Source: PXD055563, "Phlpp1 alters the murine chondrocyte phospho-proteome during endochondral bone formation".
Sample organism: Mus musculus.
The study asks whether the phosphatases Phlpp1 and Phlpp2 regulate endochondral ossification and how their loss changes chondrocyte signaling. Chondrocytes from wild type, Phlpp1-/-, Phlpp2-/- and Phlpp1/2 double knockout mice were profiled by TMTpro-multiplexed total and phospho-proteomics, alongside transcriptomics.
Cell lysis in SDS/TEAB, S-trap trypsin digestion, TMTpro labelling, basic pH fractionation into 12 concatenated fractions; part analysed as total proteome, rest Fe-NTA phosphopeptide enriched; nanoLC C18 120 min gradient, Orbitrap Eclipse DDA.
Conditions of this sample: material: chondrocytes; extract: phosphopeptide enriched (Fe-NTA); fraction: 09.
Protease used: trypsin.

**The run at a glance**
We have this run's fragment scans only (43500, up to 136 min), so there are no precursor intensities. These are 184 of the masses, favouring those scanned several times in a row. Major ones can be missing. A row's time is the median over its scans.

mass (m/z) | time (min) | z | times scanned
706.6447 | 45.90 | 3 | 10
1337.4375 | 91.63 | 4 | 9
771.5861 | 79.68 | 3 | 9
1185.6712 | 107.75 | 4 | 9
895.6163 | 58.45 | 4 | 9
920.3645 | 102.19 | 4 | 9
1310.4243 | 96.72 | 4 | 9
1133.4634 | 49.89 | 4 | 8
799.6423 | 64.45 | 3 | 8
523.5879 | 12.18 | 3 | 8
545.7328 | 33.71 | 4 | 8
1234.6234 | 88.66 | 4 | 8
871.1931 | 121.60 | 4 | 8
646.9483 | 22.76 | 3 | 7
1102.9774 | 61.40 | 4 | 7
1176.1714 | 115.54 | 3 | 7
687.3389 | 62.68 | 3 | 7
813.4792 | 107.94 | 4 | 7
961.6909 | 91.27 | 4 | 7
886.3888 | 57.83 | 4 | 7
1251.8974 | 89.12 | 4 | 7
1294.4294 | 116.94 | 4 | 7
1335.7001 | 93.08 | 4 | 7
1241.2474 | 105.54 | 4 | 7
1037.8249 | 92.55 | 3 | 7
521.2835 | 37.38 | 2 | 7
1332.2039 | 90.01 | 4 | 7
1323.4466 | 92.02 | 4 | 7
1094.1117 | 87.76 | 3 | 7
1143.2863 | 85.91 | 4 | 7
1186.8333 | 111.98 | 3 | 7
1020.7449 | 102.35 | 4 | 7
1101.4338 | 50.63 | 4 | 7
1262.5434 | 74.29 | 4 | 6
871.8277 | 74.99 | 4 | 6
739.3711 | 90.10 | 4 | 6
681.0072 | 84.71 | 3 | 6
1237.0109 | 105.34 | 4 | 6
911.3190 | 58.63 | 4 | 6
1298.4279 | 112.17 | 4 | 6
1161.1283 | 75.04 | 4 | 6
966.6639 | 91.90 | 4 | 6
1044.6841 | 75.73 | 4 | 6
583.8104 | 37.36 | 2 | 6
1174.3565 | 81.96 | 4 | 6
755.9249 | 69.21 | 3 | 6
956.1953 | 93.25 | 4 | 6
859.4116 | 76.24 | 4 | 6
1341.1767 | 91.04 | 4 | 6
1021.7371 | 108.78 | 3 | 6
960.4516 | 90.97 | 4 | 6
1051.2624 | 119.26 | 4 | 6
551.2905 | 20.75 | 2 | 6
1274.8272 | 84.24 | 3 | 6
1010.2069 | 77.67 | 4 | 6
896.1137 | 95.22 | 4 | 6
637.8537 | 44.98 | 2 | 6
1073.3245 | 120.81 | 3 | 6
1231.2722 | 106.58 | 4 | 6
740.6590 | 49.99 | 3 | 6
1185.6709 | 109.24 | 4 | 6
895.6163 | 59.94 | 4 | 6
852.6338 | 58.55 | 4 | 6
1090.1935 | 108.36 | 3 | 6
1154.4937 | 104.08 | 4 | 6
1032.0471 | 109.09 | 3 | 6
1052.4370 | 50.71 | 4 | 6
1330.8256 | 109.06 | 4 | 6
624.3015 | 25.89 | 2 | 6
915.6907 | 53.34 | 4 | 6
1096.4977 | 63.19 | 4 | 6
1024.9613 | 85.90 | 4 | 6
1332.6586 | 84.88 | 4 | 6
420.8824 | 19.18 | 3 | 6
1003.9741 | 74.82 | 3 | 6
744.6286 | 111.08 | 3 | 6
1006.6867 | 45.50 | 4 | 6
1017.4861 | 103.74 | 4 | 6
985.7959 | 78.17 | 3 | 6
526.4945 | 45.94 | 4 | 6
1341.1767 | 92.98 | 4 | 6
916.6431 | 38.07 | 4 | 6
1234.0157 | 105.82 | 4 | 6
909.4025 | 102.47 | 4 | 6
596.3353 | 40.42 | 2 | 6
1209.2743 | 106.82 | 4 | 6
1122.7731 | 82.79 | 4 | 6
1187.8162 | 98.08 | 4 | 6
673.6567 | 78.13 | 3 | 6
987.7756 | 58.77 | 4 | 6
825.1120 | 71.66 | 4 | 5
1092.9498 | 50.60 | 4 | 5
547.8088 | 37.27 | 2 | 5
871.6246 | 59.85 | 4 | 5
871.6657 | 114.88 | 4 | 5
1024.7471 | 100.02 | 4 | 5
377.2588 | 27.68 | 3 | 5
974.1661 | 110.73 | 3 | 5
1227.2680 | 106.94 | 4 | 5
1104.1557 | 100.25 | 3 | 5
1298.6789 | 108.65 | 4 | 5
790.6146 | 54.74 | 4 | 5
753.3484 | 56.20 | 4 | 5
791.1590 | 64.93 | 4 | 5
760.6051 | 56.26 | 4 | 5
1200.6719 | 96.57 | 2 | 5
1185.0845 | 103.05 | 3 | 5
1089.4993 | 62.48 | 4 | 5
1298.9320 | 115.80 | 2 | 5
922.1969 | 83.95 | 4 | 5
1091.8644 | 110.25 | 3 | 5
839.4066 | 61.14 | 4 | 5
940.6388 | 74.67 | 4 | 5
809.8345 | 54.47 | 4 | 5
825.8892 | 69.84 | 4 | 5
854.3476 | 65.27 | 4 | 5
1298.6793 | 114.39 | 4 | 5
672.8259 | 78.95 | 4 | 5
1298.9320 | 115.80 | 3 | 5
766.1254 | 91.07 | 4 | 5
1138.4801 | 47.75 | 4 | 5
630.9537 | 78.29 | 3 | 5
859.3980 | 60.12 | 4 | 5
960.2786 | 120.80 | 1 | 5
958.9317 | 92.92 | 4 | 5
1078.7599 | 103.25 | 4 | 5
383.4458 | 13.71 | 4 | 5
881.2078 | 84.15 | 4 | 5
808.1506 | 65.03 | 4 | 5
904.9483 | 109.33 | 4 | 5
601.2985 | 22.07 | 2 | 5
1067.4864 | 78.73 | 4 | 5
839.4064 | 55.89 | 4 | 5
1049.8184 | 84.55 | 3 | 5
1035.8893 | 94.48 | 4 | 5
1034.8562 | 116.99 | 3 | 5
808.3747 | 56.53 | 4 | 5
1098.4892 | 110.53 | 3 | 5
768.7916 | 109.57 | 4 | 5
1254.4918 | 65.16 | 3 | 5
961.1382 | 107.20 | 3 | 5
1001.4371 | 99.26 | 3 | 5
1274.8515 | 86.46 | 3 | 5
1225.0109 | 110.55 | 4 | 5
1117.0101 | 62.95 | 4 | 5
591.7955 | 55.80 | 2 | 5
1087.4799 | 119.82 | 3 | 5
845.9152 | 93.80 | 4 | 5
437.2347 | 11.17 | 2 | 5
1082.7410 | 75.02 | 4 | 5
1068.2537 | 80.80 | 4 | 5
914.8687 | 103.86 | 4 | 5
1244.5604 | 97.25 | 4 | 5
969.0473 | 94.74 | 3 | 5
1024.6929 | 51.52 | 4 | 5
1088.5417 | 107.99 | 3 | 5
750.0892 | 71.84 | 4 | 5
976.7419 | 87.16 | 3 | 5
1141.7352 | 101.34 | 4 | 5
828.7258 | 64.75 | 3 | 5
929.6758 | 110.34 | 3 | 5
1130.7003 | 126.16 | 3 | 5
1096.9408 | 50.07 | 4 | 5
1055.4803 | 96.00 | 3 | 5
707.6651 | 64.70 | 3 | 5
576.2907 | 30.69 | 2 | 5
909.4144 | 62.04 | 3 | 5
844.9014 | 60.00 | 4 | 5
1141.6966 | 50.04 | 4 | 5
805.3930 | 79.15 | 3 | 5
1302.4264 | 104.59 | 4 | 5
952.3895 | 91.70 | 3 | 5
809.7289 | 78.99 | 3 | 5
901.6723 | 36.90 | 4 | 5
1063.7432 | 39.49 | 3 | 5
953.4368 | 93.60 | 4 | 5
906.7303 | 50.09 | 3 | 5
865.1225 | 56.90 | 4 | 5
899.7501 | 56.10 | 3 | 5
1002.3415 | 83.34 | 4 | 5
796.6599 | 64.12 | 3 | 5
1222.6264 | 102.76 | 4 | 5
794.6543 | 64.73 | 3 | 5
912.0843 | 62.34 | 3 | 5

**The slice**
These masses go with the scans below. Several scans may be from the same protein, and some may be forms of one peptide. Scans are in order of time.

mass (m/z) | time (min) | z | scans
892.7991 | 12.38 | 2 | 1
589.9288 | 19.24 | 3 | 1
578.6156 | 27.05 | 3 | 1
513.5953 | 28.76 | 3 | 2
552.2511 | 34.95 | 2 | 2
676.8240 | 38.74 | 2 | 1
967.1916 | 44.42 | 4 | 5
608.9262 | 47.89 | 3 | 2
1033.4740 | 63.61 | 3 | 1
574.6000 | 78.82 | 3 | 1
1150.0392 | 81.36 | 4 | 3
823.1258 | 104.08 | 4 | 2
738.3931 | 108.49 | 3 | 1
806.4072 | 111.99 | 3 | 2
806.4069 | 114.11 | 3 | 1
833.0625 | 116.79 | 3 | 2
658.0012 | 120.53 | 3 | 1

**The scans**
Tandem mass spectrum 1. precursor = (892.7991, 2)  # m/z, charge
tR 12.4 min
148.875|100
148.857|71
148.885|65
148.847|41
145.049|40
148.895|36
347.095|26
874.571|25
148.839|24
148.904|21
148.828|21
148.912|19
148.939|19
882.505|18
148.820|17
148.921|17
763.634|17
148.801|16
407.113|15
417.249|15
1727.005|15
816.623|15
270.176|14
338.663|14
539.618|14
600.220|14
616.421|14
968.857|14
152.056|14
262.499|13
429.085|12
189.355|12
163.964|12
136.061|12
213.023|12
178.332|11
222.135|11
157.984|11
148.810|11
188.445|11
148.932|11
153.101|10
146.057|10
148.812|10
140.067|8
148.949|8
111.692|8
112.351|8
Ranked matches: none found

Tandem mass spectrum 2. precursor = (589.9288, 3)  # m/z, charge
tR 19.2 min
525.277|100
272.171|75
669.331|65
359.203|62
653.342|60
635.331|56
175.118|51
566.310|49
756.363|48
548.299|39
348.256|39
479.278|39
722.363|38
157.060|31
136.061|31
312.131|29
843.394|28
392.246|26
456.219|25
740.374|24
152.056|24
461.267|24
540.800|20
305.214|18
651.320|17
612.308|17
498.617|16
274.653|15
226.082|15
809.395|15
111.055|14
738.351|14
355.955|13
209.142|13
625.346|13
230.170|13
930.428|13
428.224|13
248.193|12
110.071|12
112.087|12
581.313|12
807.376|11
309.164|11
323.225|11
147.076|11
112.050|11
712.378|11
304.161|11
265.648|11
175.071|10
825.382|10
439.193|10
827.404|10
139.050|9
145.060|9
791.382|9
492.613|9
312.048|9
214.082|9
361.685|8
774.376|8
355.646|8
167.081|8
Ranked matches:
* (tmtpro)-SSSSSSSSGSPS(ph)PSR | 98%
Protein: RNA-binding protein with serine-rich domain 1 (Rnps1, Q99M28)
Peak labels: y1 +R 175.118, y3 +PS 359.203, y5²⁺ +PS(ph) 312.131, y6²⁺ +S 355.646, b1 +(tmtpro)-S 392.246, b2 +S 479.278, b3 +S 566.310, b4 +S 653.342, b5 +S 740.374, b6 +S 827.404, y4-H3PO4 428.224, y5-H3PO4 525.277, y6-H3PO4 612.308, y7-H3PO4 669.331, y8-H3PO4 756.363, y9-H3PO4 843.394, y10-H3PO4 930.428, b2-H2O 461.267, b3-H2O 548.299, b4-H2O 635.331, b5-H2O 722.363, b6-H2O 809.395, a4 625.346, a5 712.378, internal-SG 145.060, internal-SS-CO 147.076, internal-SS-H2O 157.060, internal-SS 175.071, imm(R-NH3) 112.087, whole tag 305.214

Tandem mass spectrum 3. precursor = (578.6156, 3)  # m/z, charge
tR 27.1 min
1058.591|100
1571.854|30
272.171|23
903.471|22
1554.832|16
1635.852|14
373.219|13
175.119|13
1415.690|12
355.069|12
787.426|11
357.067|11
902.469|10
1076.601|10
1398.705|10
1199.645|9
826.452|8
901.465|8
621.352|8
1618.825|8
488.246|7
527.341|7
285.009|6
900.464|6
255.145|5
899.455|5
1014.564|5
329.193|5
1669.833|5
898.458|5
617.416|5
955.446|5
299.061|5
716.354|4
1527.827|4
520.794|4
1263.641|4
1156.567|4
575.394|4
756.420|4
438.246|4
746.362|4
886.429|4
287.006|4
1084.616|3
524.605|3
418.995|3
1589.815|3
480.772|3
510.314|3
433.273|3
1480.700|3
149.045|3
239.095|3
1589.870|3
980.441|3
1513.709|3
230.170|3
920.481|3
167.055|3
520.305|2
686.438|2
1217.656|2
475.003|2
Ranked matches:
* (tmtpro)-RRSM(ox)S(ph)IDDTPR | 50%
* (tmtpro)-RRS(ph)M(ox)SIDDTPR | 35%
The peaks do not settle the modification site.
Protein: Dedicator of cytokinesis protein 7 (Dock7, Q8R1A4)
Peak labels (first sequence): y1 +R 175.119, y2 +P 272.171, y3 +T 373.219, y4 +D 488.246, y6 +ID 716.354, b2 +(tmtpro)-RR 617.416, y2-NH3 255.145, b3-H2O 686.438, b8-H3PO4 1263.641

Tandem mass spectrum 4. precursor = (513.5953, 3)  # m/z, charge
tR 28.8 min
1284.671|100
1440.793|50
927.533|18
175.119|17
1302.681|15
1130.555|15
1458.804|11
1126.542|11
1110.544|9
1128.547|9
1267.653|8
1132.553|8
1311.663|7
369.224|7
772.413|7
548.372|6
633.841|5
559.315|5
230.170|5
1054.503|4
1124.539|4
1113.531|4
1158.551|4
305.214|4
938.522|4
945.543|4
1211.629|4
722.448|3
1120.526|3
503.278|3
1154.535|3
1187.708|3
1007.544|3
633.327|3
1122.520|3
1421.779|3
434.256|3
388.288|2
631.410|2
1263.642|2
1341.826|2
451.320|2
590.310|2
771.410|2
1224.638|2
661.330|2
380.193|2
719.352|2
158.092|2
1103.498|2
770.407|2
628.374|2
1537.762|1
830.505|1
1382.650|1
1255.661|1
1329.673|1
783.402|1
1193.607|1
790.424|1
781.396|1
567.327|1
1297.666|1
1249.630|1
Ranked matches:
* (tmtpro)-ES(ph)SEK(tmtpro)DR | 85%
Protein: RNA-binding protein with serine-rich domain 1 (Rnps1, Q99M28)
Peak labels: y1 +R 175.119, y3 +K(tmtpro)D 722.448, y5 +SE 938.522, b1 +(tmtpro)-E 434.256, b5 1249.630, y1-NH3 158.092, y6-H3PO4 1007.544, b2-H3PO4 503.278, b3-H3PO4 590.310, b4-H3PO4 719.352, b6-H3PO4²⁺ 633.841, whole tag 305.214

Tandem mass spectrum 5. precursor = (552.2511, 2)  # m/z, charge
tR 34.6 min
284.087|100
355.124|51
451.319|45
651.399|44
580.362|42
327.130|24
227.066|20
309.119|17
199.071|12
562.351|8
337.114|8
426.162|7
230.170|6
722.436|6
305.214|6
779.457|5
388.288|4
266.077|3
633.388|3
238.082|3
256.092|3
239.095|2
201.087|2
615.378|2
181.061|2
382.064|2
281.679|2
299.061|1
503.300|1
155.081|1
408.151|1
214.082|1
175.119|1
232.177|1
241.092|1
Ranked matches:
* (ac)-S(ph)DGAAEK(tmtpro) | 99%
Protein: Serine/threonine-protein kinase WNK1 (Wnk1, P83741)
Peak labels: y1 +K(tmtpro) 451.319, y2 +E 580.362, y3 +A 651.399, y4 +A 722.436, y5 +G 779.457, b3 +(ac)-S(ph)DG 382.064, y2-H2O 562.351, y3-H2O 633.388, b2-H3PO4 227.066, b3-H3PO4 284.087, b4-H3PO4 355.124, b5-H3PO4 426.162, internal-AE 201.087, whole tag 305.214

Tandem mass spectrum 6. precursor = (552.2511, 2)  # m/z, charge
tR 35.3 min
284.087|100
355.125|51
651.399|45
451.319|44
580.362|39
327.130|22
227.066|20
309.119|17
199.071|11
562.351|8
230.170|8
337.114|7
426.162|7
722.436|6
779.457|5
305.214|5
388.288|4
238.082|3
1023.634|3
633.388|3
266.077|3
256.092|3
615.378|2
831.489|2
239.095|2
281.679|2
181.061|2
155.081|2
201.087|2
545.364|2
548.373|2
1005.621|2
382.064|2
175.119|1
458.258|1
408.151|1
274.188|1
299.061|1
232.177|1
Same precursor as scan 5. Shared peaks include scan 5's b3, y1, y2, y3, y4 and y5.
Ranked matches:
* (ac)-S(ph)DGAAEK(tmtpro) | 99%
Protein: Serine/threonine-protein kinase WNK1 (Wnk1, P83741)
Peak labels: y1 +K(tmtpro) 451.319, y2 +E 580.362, y3 +A 651.399, y4 +A 722.436, y5 +G 779.457, b3 +(ac)-S(ph)DG 382.064, y2-H2O 562.351, y3-H2O 633.388, b2-H3PO4 227.066, b3-H3PO4 284.087, b4-H3PO4 355.125, b5-H3PO4 426.162, internal-AE 201.087, whole tag 305.214

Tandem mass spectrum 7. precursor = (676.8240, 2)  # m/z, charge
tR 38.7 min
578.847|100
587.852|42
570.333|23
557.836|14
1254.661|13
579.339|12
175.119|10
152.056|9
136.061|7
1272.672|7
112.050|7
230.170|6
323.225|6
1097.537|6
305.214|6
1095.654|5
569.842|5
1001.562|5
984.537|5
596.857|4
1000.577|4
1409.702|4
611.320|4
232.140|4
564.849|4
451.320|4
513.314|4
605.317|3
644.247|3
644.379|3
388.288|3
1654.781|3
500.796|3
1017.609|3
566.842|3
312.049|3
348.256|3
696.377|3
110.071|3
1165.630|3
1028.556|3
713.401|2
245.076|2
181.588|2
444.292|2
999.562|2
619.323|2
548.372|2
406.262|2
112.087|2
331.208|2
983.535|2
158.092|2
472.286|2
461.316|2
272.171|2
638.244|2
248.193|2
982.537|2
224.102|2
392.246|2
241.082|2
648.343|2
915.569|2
Ranked matches:
* (tmtpro)-RNS(ph)S(ph)LVGR | 90%
Protein: Dedicator of cytokinesis protein 7 (Dock7, Q8R1A4)
Peak labels: y1 +R 175.119, y2 +G 232.140, y3 +V 331.208, y4 +L 444.292, b1 +(tmtpro)-R 461.316, y1-NH3 158.092, y5-H3PO4 513.314, b3-H3PO4 644.379, imm(R-NH3) 112.087, whole tag 305.214

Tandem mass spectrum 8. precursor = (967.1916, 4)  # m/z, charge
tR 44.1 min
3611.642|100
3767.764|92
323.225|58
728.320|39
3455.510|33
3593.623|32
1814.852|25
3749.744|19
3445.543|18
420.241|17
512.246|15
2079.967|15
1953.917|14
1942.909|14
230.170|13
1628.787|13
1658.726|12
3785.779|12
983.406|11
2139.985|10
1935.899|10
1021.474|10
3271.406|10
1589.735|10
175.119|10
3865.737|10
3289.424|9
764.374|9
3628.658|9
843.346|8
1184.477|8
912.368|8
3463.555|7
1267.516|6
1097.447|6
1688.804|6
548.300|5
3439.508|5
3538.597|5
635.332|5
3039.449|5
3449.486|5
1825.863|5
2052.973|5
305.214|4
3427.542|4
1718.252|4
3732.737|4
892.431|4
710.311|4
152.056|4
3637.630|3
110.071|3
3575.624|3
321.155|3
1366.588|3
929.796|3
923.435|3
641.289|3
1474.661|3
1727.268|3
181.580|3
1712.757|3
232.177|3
Ranked matches:
* (tmtpro)-DEGDYFC(cam)ELRVS(ph)GANPM(ox)SSNK(tmtpro)SIS(ph)VYR | 10%
* (tmtpro)-DEGDYFC(cam)ELRVSGANPM(ox)SSNK(tmtpro)S(ph)IS(ph)VYR | 10%
* (tmtpro)-DEGDYFC(cam)ELRVS(ph)GANPM(ox)SSNK(tmtpro)S(ph)ISVYR | 10%
* (tmtpro)-DEGDYFC(cam)ELRVS(ph)GANPM(ox)SS(ph)NK(tmtpro)SISVYR | 10%
The peaks do not settle the modification site.
Protein: Thy-1 membrane glycoprotein (Thy1, Q53YX2), if the peptide is right
Peak labels (first sequence): y1 +R 175.119, y20³⁺ 892.431, b1 +(tmtpro)-D 420.241, b10 1589.735, b11 +V 1688.804, b21³⁺ 1021.474, y2-NH3 321.155, b13-H3PO4 1814.852, whole tag 305.214

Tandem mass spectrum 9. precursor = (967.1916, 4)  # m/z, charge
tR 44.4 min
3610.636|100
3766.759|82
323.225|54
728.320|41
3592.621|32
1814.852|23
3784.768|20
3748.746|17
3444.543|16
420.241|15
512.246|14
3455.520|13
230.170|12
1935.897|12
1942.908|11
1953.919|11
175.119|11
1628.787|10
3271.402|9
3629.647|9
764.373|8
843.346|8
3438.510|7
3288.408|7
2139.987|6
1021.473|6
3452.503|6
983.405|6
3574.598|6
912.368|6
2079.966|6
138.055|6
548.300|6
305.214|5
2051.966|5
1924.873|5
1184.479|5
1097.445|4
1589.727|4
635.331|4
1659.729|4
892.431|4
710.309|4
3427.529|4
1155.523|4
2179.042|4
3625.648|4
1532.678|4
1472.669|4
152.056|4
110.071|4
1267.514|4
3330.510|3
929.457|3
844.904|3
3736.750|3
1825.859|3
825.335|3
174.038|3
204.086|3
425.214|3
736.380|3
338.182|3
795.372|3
Ranked matches:
* (tmtpro)-DEGDYFC(cam)ELRVSGANPM(ox)SSNK(tmtpro)S(ph)IS(ph)VYR | 10%
* (tmtpro)-DEGDYFC(cam)ELRVS(ph)GANPM(ox)SSNK(tmtpro)SIS(ph)VYR | 10%
* (tmtpro)-DEGDYFC(cam)ELRVSGANPM(ox)SS(ph)NK(tmtpro)SIS(ph)VYR | 10%
* (tmtpro)-DEGDYFC(cam)ELRVSGANPM(ox)S(ph)SNK(tmtpro)SIS(ph)VYR | 10%
The peaks do not settle the modification site.
Protein: Thy-1 membrane glycoprotein (Thy1, Q53YX2), if the peptide is right
Peak labels (first sequence): y1 +R 175.119, y2 +Y 338.182, y20³⁺ 892.431, b1 +(tmtpro)-D 420.241, b10 1589.727, b10²⁺ 795.372, b11²⁺ +V 844.904, y14-H3PO4 1935.897, y16-H3PO4 2079.966, y17-H3PO4 2179.042, b13-H2O 1814.852, whole tag 305.214

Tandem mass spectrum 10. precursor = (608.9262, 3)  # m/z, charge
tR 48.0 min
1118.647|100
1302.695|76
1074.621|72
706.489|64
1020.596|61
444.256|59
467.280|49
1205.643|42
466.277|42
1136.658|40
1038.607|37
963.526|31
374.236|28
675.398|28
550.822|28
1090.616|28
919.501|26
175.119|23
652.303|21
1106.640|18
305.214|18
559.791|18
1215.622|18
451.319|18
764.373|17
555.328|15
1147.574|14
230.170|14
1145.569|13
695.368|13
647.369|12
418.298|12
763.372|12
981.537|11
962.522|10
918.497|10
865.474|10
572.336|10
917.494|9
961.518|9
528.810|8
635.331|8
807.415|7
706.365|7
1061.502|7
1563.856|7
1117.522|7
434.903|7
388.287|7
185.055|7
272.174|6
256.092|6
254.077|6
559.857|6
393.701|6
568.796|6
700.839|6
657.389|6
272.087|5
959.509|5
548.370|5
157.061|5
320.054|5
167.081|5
Ranked matches: no reliable match

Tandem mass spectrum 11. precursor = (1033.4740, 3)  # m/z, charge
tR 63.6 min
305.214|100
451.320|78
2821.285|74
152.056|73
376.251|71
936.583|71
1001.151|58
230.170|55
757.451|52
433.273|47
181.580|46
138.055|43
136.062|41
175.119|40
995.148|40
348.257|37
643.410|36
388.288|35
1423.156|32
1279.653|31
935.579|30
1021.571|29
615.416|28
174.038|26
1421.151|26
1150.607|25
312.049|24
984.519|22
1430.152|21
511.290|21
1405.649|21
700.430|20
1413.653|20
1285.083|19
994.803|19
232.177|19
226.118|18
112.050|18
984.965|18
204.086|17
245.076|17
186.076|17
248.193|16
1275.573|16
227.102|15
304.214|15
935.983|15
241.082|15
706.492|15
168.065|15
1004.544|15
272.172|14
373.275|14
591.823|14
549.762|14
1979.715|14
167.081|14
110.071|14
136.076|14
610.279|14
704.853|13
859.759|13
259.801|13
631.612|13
Ranked matches:
* (tmtpro)-AGPLGGS(ph)SYEEEEEEEGGGGGERK(tmtpro) | 40%
* (tmtpro)-AGPLGGSS(ph)YEEEEEEEGGGGGERK(tmtpro) | 40%
* (tmtpro)-AGPLGGSSY(ph)EEEEEEEGGGGGERK(tmtpro) | 10%
The peaks do not settle the modification site.
Protein: Nectin-1 (Nectin1, Q9JKF6)
Peak labels (first sequence): y1 +K(tmtpro) 451.320, y2²⁺ +R 304.214, y8 1021.571, y8²⁺ 511.290, y9 +E 1150.607, y10 +E 1279.653, y11²⁺ +E 704.853, b1 +(tmtpro)-A 376.251, b2 +G 433.273, b4 +PL 643.410, b5 +G 700.430, b6 +G 757.451, y8-NH3 1004.544, b23-H3PO4²⁺ 1275.573, a1 348.257, a4 615.416, imm(Y) 136.076, whole tag 305.214

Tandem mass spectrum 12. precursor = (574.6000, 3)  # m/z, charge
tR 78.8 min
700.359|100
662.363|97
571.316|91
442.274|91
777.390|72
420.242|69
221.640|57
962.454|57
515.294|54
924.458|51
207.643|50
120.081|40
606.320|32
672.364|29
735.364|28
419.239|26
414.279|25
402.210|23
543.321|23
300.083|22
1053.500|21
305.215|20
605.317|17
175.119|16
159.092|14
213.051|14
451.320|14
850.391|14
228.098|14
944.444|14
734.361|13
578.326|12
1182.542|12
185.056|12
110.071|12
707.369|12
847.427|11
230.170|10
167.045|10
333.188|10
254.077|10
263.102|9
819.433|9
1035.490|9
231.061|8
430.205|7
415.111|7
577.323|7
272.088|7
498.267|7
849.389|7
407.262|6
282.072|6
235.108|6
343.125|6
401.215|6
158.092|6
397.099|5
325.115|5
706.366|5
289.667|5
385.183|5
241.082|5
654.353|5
Ranked matches:
* (tmtpro)-HEEFDFIS(ph)GTR | 99%
Protein: Bifunctional 3'-phosphoadenosine 5'-phosphosulfate synthase 2 (Papss2, O88428)
Peak labels: y1 +R 175.119, y3 +GT 333.188, b1 +(tmtpro)-H 442.274, b1²⁺ 221.640, b2 +E 571.316, b3 +E 700.359, b4 +F 847.427, b5 +D 962.454, y1-NH3 158.092, y4-H3PO4 402.210, y5-H3PO4 515.294, y6-H3PO4 662.363, y7-H3PO4 777.390, y8-H3PO4 924.458, y9-H3PO4 1053.500, y10-H3PO4 1182.542, b5-H2O 944.444, a1 414.279, a2 543.321, a3 672.364, a4 819.433, internal-FD-CO 235.108, internal-FD 263.102, imm(H) 110.071, imm(F) 120.081, whole tag 305.215

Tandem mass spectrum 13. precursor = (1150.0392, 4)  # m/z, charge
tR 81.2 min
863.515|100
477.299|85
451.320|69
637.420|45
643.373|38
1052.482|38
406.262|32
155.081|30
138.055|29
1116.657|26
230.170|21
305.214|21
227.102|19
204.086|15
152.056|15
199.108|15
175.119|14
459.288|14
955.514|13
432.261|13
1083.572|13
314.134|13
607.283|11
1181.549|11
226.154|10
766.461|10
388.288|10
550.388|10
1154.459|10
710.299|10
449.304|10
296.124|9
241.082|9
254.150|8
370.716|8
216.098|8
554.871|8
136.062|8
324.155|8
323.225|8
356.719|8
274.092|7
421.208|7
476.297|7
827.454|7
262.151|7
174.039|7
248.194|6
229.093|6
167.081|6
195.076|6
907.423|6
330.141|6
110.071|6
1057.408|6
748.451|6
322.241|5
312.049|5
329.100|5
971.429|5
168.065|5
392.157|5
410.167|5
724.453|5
Ranked matches:
* (tmtpro)-TAPS(ph)PSQQPPPESSDNSQDSQSSTNNAEDLPGVPESVK(tmtpro) | 90%
Protein: Wings apart-like protein homolog (Wapl, B7ZP47)
Peak labels: y1 +K(tmtpro) 451.320, y2 +V 550.388, y3 +S 637.420, y4 +E 766.461, y5 +P 863.515, y5²⁺ 432.261, y8 +PGV 1116.657, b1 +(tmtpro)-T 406.262, b2 +A 477.299, b8 1181.549, y4-H2O 748.451, b2-H2O 459.288, b4-H3PO4 643.373, b6-H3PO4 827.454, b6-H2O 907.423, b7-H3PO4 955.514, b8-H3PO4 1083.572, a2 449.304, internal-PG 155.081, internal-PE-CO 199.108, internal-SQ 216.098, internal-PE 227.102, internal-NN 229.093, internal-PGV 254.150, internal-PES-H2O 296.124, internal-PES 314.134, internal-PPE 324.155, internal-NSQ 330.141, internal-PPPE 421.208, whole tag 305.214

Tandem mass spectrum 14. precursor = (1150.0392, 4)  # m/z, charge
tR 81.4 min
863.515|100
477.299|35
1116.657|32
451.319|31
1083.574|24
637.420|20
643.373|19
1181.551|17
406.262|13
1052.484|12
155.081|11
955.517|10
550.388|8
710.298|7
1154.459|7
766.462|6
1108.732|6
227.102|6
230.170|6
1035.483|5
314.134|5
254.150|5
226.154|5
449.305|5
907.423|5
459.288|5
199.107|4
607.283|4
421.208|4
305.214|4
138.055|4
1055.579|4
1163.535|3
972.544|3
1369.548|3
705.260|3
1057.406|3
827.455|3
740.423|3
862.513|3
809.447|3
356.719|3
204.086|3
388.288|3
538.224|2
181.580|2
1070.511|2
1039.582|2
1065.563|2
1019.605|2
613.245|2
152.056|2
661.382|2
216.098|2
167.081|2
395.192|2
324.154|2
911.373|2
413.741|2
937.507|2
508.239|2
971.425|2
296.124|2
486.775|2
The same precursor as scan 13 and at about the same time. The peaks in common include that scan's b2, b8, y1, y2, y3, y4, y5 and y8.
Ranked matches:
* (tmtpro)-TAPS(ph)PSQQPPPESSDNSQDSQSSTNNAEDLPGVPESVK(tmtpro) | 80%
* (tmtpro)-TAPSPS(ph)QQPPPESSDNSQDSQSSTNNAEDLPGVPESVK(tmtpro) | 10%
The peaks do not settle the modification site.
Protein: Wings apart-like protein homolog (Wapl, B7ZP47)
Peak labels (first sequence): y1 +K(tmtpro) 451.319, y2 +V 550.388, y3 +S 637.420, y4 +E 766.462, y5 +P 863.515, y7 +GV 1019.605, y8 +P 1116.657, b1 +(tmtpro)-T 406.262, b2 +A 477.299, b8 1181.551, b2-H2O 459.288, b4-H3PO4 643.373, b5-H3PO4 740.423, b6-H3PO4 827.455, b6-H2O 907.423, b7-H3PO4 955.517, b7-H2O 1035.483, b8-H3PO4 1083.574, b8-H2O 1163.535, a2 449.305, internal-PG 155.081, internal-PE-CO 199.107, internal-SQ 216.098, internal-PE 227.102, internal-PGV 254.150, internal-PES-H2O 296.124, internal-PES 314.134, internal-PPE 324.154, internal-PPPE 421.208, internal-PPPES 508.239, internal-PPESSD 613.245, internal-PS(ph)PSQQ 705.260, whole tag 305.214

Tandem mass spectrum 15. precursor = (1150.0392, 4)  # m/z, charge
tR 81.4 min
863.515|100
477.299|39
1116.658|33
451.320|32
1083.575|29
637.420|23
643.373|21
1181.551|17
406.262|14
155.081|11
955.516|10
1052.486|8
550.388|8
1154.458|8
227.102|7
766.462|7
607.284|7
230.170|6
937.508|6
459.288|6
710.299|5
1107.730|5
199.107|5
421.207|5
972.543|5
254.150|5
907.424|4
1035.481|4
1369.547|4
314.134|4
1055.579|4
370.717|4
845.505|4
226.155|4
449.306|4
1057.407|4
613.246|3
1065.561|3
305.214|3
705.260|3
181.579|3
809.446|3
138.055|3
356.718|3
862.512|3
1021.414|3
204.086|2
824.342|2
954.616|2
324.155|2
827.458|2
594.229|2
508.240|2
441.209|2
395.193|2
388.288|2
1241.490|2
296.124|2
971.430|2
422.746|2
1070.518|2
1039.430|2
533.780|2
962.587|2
Same precursor as scan 13 and at about the same time. The peaks in common include that scan's b2, b8, y1, y2, y3, y4, y5 and y8.
Ranked matches:
* (tmtpro)-TAPS(ph)PSQQPPPESSDNSQDSQSSTNNAEDLPGVPESVK(tmtpro) | 90%
Protein: Wings apart-like protein homolog (Wapl, B7ZP47)
Peak labels: y1 +K(tmtpro) 451.320, y2 +V 550.388, y3 +S 637.420, y4 +E 766.462, y5 +P 863.515, y6 +V 962.587, y8 +PG 1116.658, b1 +(tmtpro)-T 406.262, b2 +A 477.299, b8 1181.551, y5-H2O 845.505, b2-H2O 459.288, b4-H3PO4 643.373, b6-H3PO4 827.458, b6-H2O 907.424, b7-H3PO4 955.516, b7-H2O 1035.481, b8-H3PO4 1083.575, a2 449.306, internal-PG 155.081, internal-PE-CO 199.107, internal-PE 227.102, internal-PGV 254.150, internal-PES-H2O 296.124, internal-PES 314.134, internal-PPE 324.155, internal-PPPE 421.207, internal-PSQQ 441.209, internal-PPPES 508.240, internal-PPESSD 613.246, internal-PS(ph)PSQQ 705.260, whole tag 305.214

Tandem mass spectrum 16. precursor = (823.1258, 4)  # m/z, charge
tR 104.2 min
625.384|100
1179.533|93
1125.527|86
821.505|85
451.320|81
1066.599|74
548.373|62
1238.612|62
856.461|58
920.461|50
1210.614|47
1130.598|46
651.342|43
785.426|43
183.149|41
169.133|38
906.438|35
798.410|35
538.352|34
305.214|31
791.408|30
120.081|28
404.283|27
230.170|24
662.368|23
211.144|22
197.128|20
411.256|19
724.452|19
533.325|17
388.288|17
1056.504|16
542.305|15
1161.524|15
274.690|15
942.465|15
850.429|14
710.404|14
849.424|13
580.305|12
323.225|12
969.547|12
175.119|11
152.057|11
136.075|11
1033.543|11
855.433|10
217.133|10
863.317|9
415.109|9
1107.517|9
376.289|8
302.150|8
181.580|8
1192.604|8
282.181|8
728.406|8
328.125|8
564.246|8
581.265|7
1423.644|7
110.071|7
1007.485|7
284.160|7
Ranked matches:
* (tmtpro)-VEEEDTGDPFGFDSDDES(ph)LPVSSK(tmtpro) | 45%
* (tmtpro)-VEEEDTGDPFGFDS(ph)DDESLPVSSK(tmtpro) | 45%
The peaks do not settle the modification site.
Protein: Wings apart-like protein homolog (Wapl, B7ZP47)
Peak labels (first sequence): y1 +K(tmtpro) 451.320, y2 +S 538.352, y3 +S 625.384, y4 +V 724.452, y5 +P 821.505, y5²⁺ 411.256, b1 +(tmtpro)-V 404.283, b2 +E 533.325, b3 +E 662.368, b4 +E 791.408, b5 +D 906.438, b6 +T 1007.485, b8 +GD 1179.533, b10 +PF 1423.644, b8-H2O 1161.524, a1 376.289, internal-PVS 284.160, internal-PFG 302.150, internal-PFGFD 564.246, imm(F) 120.081, whole tag 305.214

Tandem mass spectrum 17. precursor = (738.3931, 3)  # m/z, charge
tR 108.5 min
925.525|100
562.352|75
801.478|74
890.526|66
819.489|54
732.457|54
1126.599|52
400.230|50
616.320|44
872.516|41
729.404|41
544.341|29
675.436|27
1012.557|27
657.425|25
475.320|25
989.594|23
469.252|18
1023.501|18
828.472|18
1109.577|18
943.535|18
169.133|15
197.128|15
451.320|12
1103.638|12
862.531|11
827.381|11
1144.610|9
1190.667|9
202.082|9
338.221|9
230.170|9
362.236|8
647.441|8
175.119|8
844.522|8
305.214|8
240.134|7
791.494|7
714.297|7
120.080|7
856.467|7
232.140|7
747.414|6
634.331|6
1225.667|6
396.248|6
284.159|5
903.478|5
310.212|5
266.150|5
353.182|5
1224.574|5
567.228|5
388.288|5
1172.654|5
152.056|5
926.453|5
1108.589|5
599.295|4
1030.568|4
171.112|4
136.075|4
Ranked matches:
* (tmtpro)-GLSLGSAVNSPVLFS(ph)PAGR | 99%
Protein: Nuclear pore complex protein Nup133 (Nup133, Q8R0G9)
Peak labels: y1 +R 175.119, y2 +G 232.140, y4 +PA 400.230, y5 +S(ph) 567.228, y6 +F 714.297, y7 +L 827.381, y8 +V 926.453, y9 +P 1023.501, y11 +NS 1224.574, b1 +(tmtpro)-G 362.236, b2 +L 475.320, b3 +S 562.352, b4 +L 675.436, b5 +G 732.457, b6 +S 819.489, b7 +A 890.526, b8 +V 989.594, b9 +N 1103.638, b10 +S 1190.667, y5-H3PO4 469.252, y6-H3PO4 616.320, y7-H3PO4 729.404, y8-H3PO4 828.472, y9-H3PO4 925.525, y10-H3PO4 1012.557, y11-H3PO4 1126.599, y12-H3PO4 1225.667, b3-H2O 544.341, b4-H2O 657.425, b6-H2O 801.478, b7-H2O 872.516, b10-H2O 1172.654, a4 647.441, a6 791.494, a7 862.531, internal-PV-CO 169.133, internal-LG 171.112, internal-PV 197.128, internal-NS 202.082, internal-SPV-H2O 266.150, internal-SPV 284.159, internal-PVL 310.212, imm(F) 120.080, whole tag 305.214

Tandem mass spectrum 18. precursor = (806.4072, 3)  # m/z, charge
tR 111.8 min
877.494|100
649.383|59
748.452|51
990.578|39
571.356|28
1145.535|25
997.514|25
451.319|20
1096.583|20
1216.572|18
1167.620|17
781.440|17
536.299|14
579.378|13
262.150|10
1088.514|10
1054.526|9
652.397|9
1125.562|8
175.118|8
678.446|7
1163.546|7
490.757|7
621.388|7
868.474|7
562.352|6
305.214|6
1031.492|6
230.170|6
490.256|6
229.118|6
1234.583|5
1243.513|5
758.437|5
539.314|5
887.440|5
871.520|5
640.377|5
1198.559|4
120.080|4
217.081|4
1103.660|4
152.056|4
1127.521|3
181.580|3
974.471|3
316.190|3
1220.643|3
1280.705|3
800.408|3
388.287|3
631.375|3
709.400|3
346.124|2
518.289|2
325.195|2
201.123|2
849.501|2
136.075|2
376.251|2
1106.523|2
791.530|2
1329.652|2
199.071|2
Ranked matches:
* (tmtpro)-SGSIVELLAGGGSSC(cam)S(ph)PVLSR | 99%
Protein: Huntingtin (Htt, P42859)
Peak labels: y1 +R 175.118, y2 +S 262.150, y5 +PVL 571.356, y12 1243.513, b3 +(tmtpro)-SGS 536.299, b4 +I 649.383, b5 +V 748.452, b6 +E 877.494, b7 +L 990.578, b8 +L 1103.660, y6-H3PO4 640.377, y8-H3PO4 887.440, y9-H3PO4 974.471, y10-H3PO4 1031.492, y11-H3PO4 1088.514, y12-H3PO4 1145.535, y13-H3PO4 1216.572, y14-H3PO4 1329.652, b3-H2O 518.289, b4-H2O 631.375, a4 621.388, a6 849.501, parent-H2O³⁺ 800.408, internal-SI 201.123, internal-VE 229.118, whole tag 305.214

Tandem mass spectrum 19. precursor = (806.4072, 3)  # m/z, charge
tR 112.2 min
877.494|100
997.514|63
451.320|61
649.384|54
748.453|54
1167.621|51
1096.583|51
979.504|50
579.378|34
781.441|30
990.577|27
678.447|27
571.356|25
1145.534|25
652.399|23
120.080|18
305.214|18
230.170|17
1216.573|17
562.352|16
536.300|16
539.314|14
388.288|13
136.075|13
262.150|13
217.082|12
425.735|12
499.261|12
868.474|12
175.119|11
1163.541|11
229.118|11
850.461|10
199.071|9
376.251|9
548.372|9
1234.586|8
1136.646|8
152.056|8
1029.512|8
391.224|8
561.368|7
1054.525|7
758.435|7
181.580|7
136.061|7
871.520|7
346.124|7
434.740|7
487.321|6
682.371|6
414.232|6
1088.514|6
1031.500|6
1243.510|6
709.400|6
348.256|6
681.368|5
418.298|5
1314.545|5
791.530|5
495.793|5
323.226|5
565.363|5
Same precursor as scan 18 and at about the same time. Shared peaks include scan 18's b4, b5, b6, b7, y1, y2, y5 and y12.
Ranked matches:
* (tmtpro)-SGSIVELLAGGGSSC(cam)S(ph)PVLSR | 70%
* (tmtpro)-SGSIVELLAGGGSS(ph)C(cam)SPVLSR | 15%
* (tmtpro)-SGSIVELLAGGGS(ph)SC(cam)SPVLSR | 10%
The peaks do not settle the modification site.
Protein: Huntingtin (Htt, P42859)
Peak labels (first sequence): y1 +R 175.119, y2 +S 262.150, y5 +PVL 571.356, y12 1243.510, y13 +A 1314.545, b3 +(tmtpro)-SGS 536.300, b4 +I 649.384, b5 +V 748.453, b6 +E 877.494, b7 +L 990.577, y10-H3PO4 1031.500, y11-H3PO4 1088.514, y12-H3PO4 1145.534, y13-H3PO4 1216.573, whole tag 305.214

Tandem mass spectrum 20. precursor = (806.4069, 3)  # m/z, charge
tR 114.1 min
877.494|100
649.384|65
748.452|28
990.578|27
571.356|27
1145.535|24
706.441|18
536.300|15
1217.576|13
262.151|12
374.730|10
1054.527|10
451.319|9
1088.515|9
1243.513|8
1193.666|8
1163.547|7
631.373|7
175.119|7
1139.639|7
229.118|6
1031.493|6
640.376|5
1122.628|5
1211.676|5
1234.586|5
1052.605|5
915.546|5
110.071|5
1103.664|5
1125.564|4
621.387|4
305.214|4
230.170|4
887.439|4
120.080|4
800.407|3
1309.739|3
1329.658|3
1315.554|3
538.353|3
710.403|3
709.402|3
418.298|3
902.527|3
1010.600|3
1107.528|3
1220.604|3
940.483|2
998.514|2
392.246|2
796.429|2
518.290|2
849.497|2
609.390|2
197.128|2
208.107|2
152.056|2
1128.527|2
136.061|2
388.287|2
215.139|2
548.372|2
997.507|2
The same precursor as scan 18, but 2 min later. The peaks in common include that scan's b5, b6, b7, b8, y1, y2, y5 and y12.
Ranked matches:
* (tmtpro)-SGSIVELLAGGGSSC(cam)S(ph)PVLSR | 99%
Protein: Huntingtin (Htt, P42859)
Peak labels: y1 +R 175.119, y2 +S 262.151, y5 +PVL 571.356, y12 1243.513, b1 +(tmtpro)-S 392.246, b3 +GS 536.300, b4 +I 649.384, b5 +V 748.452, b6 +E 877.494, b7 +L 990.578, b8 +L 1103.664, y6-H3PO4 640.376, y8-H3PO4 887.439, y10-H3PO4 1031.493, y11-H3PO4 1088.515, y12-H3PO4 1145.535, y14-H3PO4 1329.658, b3-H2O 518.290, b4-H2O 631.373, a4 621.387, a6 849.497, parent-H2O³⁺ 800.407, internal-PV 197.128, internal-VE 229.118, whole tag 305.214

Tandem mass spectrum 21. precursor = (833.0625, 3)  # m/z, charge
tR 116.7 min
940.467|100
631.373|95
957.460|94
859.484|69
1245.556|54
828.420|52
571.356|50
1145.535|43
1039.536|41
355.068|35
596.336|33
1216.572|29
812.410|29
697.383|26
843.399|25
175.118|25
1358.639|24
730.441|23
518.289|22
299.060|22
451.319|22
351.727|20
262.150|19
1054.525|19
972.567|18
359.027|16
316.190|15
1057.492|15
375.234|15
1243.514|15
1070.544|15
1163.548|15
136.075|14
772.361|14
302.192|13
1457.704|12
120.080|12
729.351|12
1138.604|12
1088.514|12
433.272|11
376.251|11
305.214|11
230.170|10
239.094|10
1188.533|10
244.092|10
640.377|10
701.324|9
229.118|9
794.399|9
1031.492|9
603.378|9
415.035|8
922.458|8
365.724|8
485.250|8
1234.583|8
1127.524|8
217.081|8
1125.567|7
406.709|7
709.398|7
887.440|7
Relative to scan 18, this peptide measures about 79.97 Da heavier. Shared peaks include scan 18's y1, y2, y5 and y12. Moved by the same mass: that scan's b4 to 729.351, b5 to 828.420, b6 to 957.460, b7 to 1070.544.
Ranked matches:
* (tmtpro)-SGS(ph)IVELLAGGGSSC(cam)S(ph)PVLSR | 65%
* (tmtpro)-S(ph)GSIVELLAGGGSSC(cam)S(ph)PVLSR | 25%
The peaks do not settle the modification site.
Protein: Huntingtin (Htt, P42859)
Peak labels (first sequence): y1 +R 175.118, y2 +S 262.150, y3 +L 375.234, y5 +PV 571.356, y12 1243.514, b4 729.351, b5 +V 828.420, b6 +E 957.460, b7 +L 1070.544, y6-H3PO4 640.377, y8-H3PO4 887.440, y10-H3PO4 1031.492, y11-H3PO4 1088.514, y12-H3PO4 1145.535, y13-H3PO4 1216.572, b3-H3PO4 518.289, b4-H3PO4 631.373, b5-H3PO4 730.441, b6-H3PO4 859.484, b7-H3PO4 972.567, internal-VE 229.118, whole tag 305.214

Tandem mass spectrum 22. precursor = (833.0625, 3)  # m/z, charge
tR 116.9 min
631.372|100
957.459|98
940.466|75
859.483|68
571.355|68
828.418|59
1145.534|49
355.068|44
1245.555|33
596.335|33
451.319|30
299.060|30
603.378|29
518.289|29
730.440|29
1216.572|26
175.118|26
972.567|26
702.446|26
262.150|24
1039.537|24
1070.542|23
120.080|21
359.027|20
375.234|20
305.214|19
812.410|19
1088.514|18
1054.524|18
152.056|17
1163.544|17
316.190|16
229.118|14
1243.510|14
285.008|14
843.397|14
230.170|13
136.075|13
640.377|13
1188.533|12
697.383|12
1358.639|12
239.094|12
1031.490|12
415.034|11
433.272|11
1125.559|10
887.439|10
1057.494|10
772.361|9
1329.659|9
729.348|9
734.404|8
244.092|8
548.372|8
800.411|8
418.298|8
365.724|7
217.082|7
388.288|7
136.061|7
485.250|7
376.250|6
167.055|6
Against scan 18, this peptide measures about 79.97 Da heavier. Recurring here: that scan's y1, y2, y5 and y12. Shifted by that mass: scan 18's b4 to 729.348, b5 to 828.418, b6 to 957.459, b7 to 1070.542.
Ranked matches:
* (tmtpro)-SGS(ph)IVELLAGGGSSC(cam)S(ph)PVLSR | 65%
* (tmtpro)-S(ph)GSIVELLAGGGSSC(cam)S(ph)PVLSR | 25%
The peaks do not settle the modification site.
Protein: Huntingtin (Htt, P42859)
Peak labels (first sequence): y1 +R 175.118, y2 +S 262.150, y3 +L 375.234, y5 +PV 571.355, y12 1243.510, b4 729.348, b5 +V 828.418, b6 +E 957.459, b7 +L 1070.542, y6-H3PO4 640.377, y8-H3PO4 887.439, y10-H3PO4 1031.490, y11-H3PO4 1088.514, y12-H3PO4 1145.534, y13-H3PO4 1216.572, y14-H3PO4 1329.659, b3-H3PO4 518.289, b4-H3PO4 631.372, b5-H3PO4 730.440, b6-H3PO4 859.483, b7-H3PO4 972.567, internal-VE 229.118, whole tag 305.214

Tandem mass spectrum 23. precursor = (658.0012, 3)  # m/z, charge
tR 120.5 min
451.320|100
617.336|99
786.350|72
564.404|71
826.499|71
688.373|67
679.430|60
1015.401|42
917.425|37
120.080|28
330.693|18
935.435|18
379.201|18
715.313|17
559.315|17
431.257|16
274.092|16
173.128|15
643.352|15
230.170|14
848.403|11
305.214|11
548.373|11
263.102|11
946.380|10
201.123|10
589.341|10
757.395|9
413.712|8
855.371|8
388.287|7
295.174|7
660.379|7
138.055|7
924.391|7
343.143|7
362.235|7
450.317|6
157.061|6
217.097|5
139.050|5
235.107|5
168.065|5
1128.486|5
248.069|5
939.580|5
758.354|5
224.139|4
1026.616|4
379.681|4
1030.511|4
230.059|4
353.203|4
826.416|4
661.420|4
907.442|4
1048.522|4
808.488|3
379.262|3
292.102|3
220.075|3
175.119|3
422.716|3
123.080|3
Ranked matches:
* (tmtpro)-GS(ph)WAC(cam)SIFDLK(tmtpro) | 99%
Protein: Dedicator of cytokinesis protein 7 (Dock7, Q8R1A4)
Peak labels: y1 +K(tmtpro) 451.320, y2 +L 564.404, y3 +D 679.430, y4 +F 826.499, y5 +I 939.580, y6 +S 1026.616, b1 +(tmtpro)-G 362.235, b3 +S(ph)W 715.313, b4 +A 786.350, b5 +C(cam) 946.380, y3-H2O 661.420, y4-H2O 808.488, b2-H3PO4 431.257, b3-H3PO4 617.336, b4-H3PO4 688.373, b5-H3PO4 848.403, b6-H3PO4 935.435, b6-H2O 1015.401, b7-H3PO4 1048.522, b7-H2O 1128.486, a4 758.354, internal-SI-CO 173.128, internal-SI 201.123, internal-C(cam)S-CO 220.075, internal-C(cam)S-H2O 230.059, internal-FD-CO 235.107, internal-C(cam)S 248.069, internal-FD 263.102, imm(F) 120.080, whole tag 305.214

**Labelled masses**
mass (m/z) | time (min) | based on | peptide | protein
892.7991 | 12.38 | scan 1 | unknown | -
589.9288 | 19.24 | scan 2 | (tmtpro)-SSSSSSSSGSPS(ph)PSR | Rnps1
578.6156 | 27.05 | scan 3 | (tmtpro)-RRSM(ox)S(ph)IDDTPR (site uncertain) | Dock7
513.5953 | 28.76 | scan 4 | (tmtpro)-ES(ph)SEK(tmtpro)DR | Rnps1
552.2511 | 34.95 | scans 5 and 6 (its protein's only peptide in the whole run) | (ac)-S(ph)DGAAEK(tmtpro) | Wnk1 (rests on one peptide)
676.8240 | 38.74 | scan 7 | (tmtpro)-RNS(ph)S(ph)LVGR | Dock7
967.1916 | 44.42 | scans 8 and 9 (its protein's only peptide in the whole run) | (tmtpro)-DEGDYFC(cam)ELRVSGANPM(ox)SSNK(tmtpro)S(ph)IS(ph)VYR (only a guess) | Thy1, if the peptide is right (rests on one peptide)
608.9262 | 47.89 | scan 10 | unknown | -
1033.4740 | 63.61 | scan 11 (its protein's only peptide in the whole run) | (tmtpro)-AGPLGGS(ph)SYEEEEEEEGGGGGERK(tmtpro) (site uncertain) | Nectin1 (rests on one peptide)
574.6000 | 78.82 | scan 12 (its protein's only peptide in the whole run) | (tmtpro)-HEEFDFIS(ph)GTR | Papss2 (rests on one peptide)
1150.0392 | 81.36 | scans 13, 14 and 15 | (tmtpro)-TAPS(ph)PSQQPPPESSDNSQDSQSSTNNAEDLPGVPESVK(tmtpro) | Wapl
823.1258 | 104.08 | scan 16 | (tmtpro)-VEEEDTGDPFGFDSDDES(ph)LPVSSK(tmtpro) (site uncertain) | Wapl
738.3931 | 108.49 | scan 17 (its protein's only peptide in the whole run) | (tmtpro)-GLSLGSAVNSPVLFS(ph)PAGR | Nup133 (rests on one peptide)
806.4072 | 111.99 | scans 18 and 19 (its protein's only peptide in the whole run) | (tmtpro)-SGSIVELLAGGGSSC(cam)S(ph)PVLSR | Htt (rests on one peptide)
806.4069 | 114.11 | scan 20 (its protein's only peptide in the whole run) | (tmtpro)-SGSIVELLAGGGSSC(cam)S(ph)PVLSR | Htt (rests on one peptide)
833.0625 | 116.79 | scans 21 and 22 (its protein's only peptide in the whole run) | (tmtpro)-SGS(ph)IVELLAGGGSSC(cam)S(ph)PVLSR (site uncertain) | Htt (rests on one peptide)
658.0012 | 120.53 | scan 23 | (tmtpro)-GS(ph)WAC(cam)SIFDLK(tmtpro) | Dock7

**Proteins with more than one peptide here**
- Scans 2 and 4: 2 peptides of RNA-binding protein with serine-rich domain 1 (Rnps1, Q99M28). These scans cover residues 51-57 and 114-128 of its 305 residues.
- Scans 3, 7 and 23: 3 peptides of Dedicator of cytokinesis protein 7 (Dock7, Q8R1A4). These scans cover residues 178-199 and 437-444 of its 2130 residues.
- Scans 13, 14, 15 and 16: 2 peptides of Wings apart-like protein homolog (Wapl, B7ZP47). These scans cover residues 64-87 and 491-528 of its 1194 residues.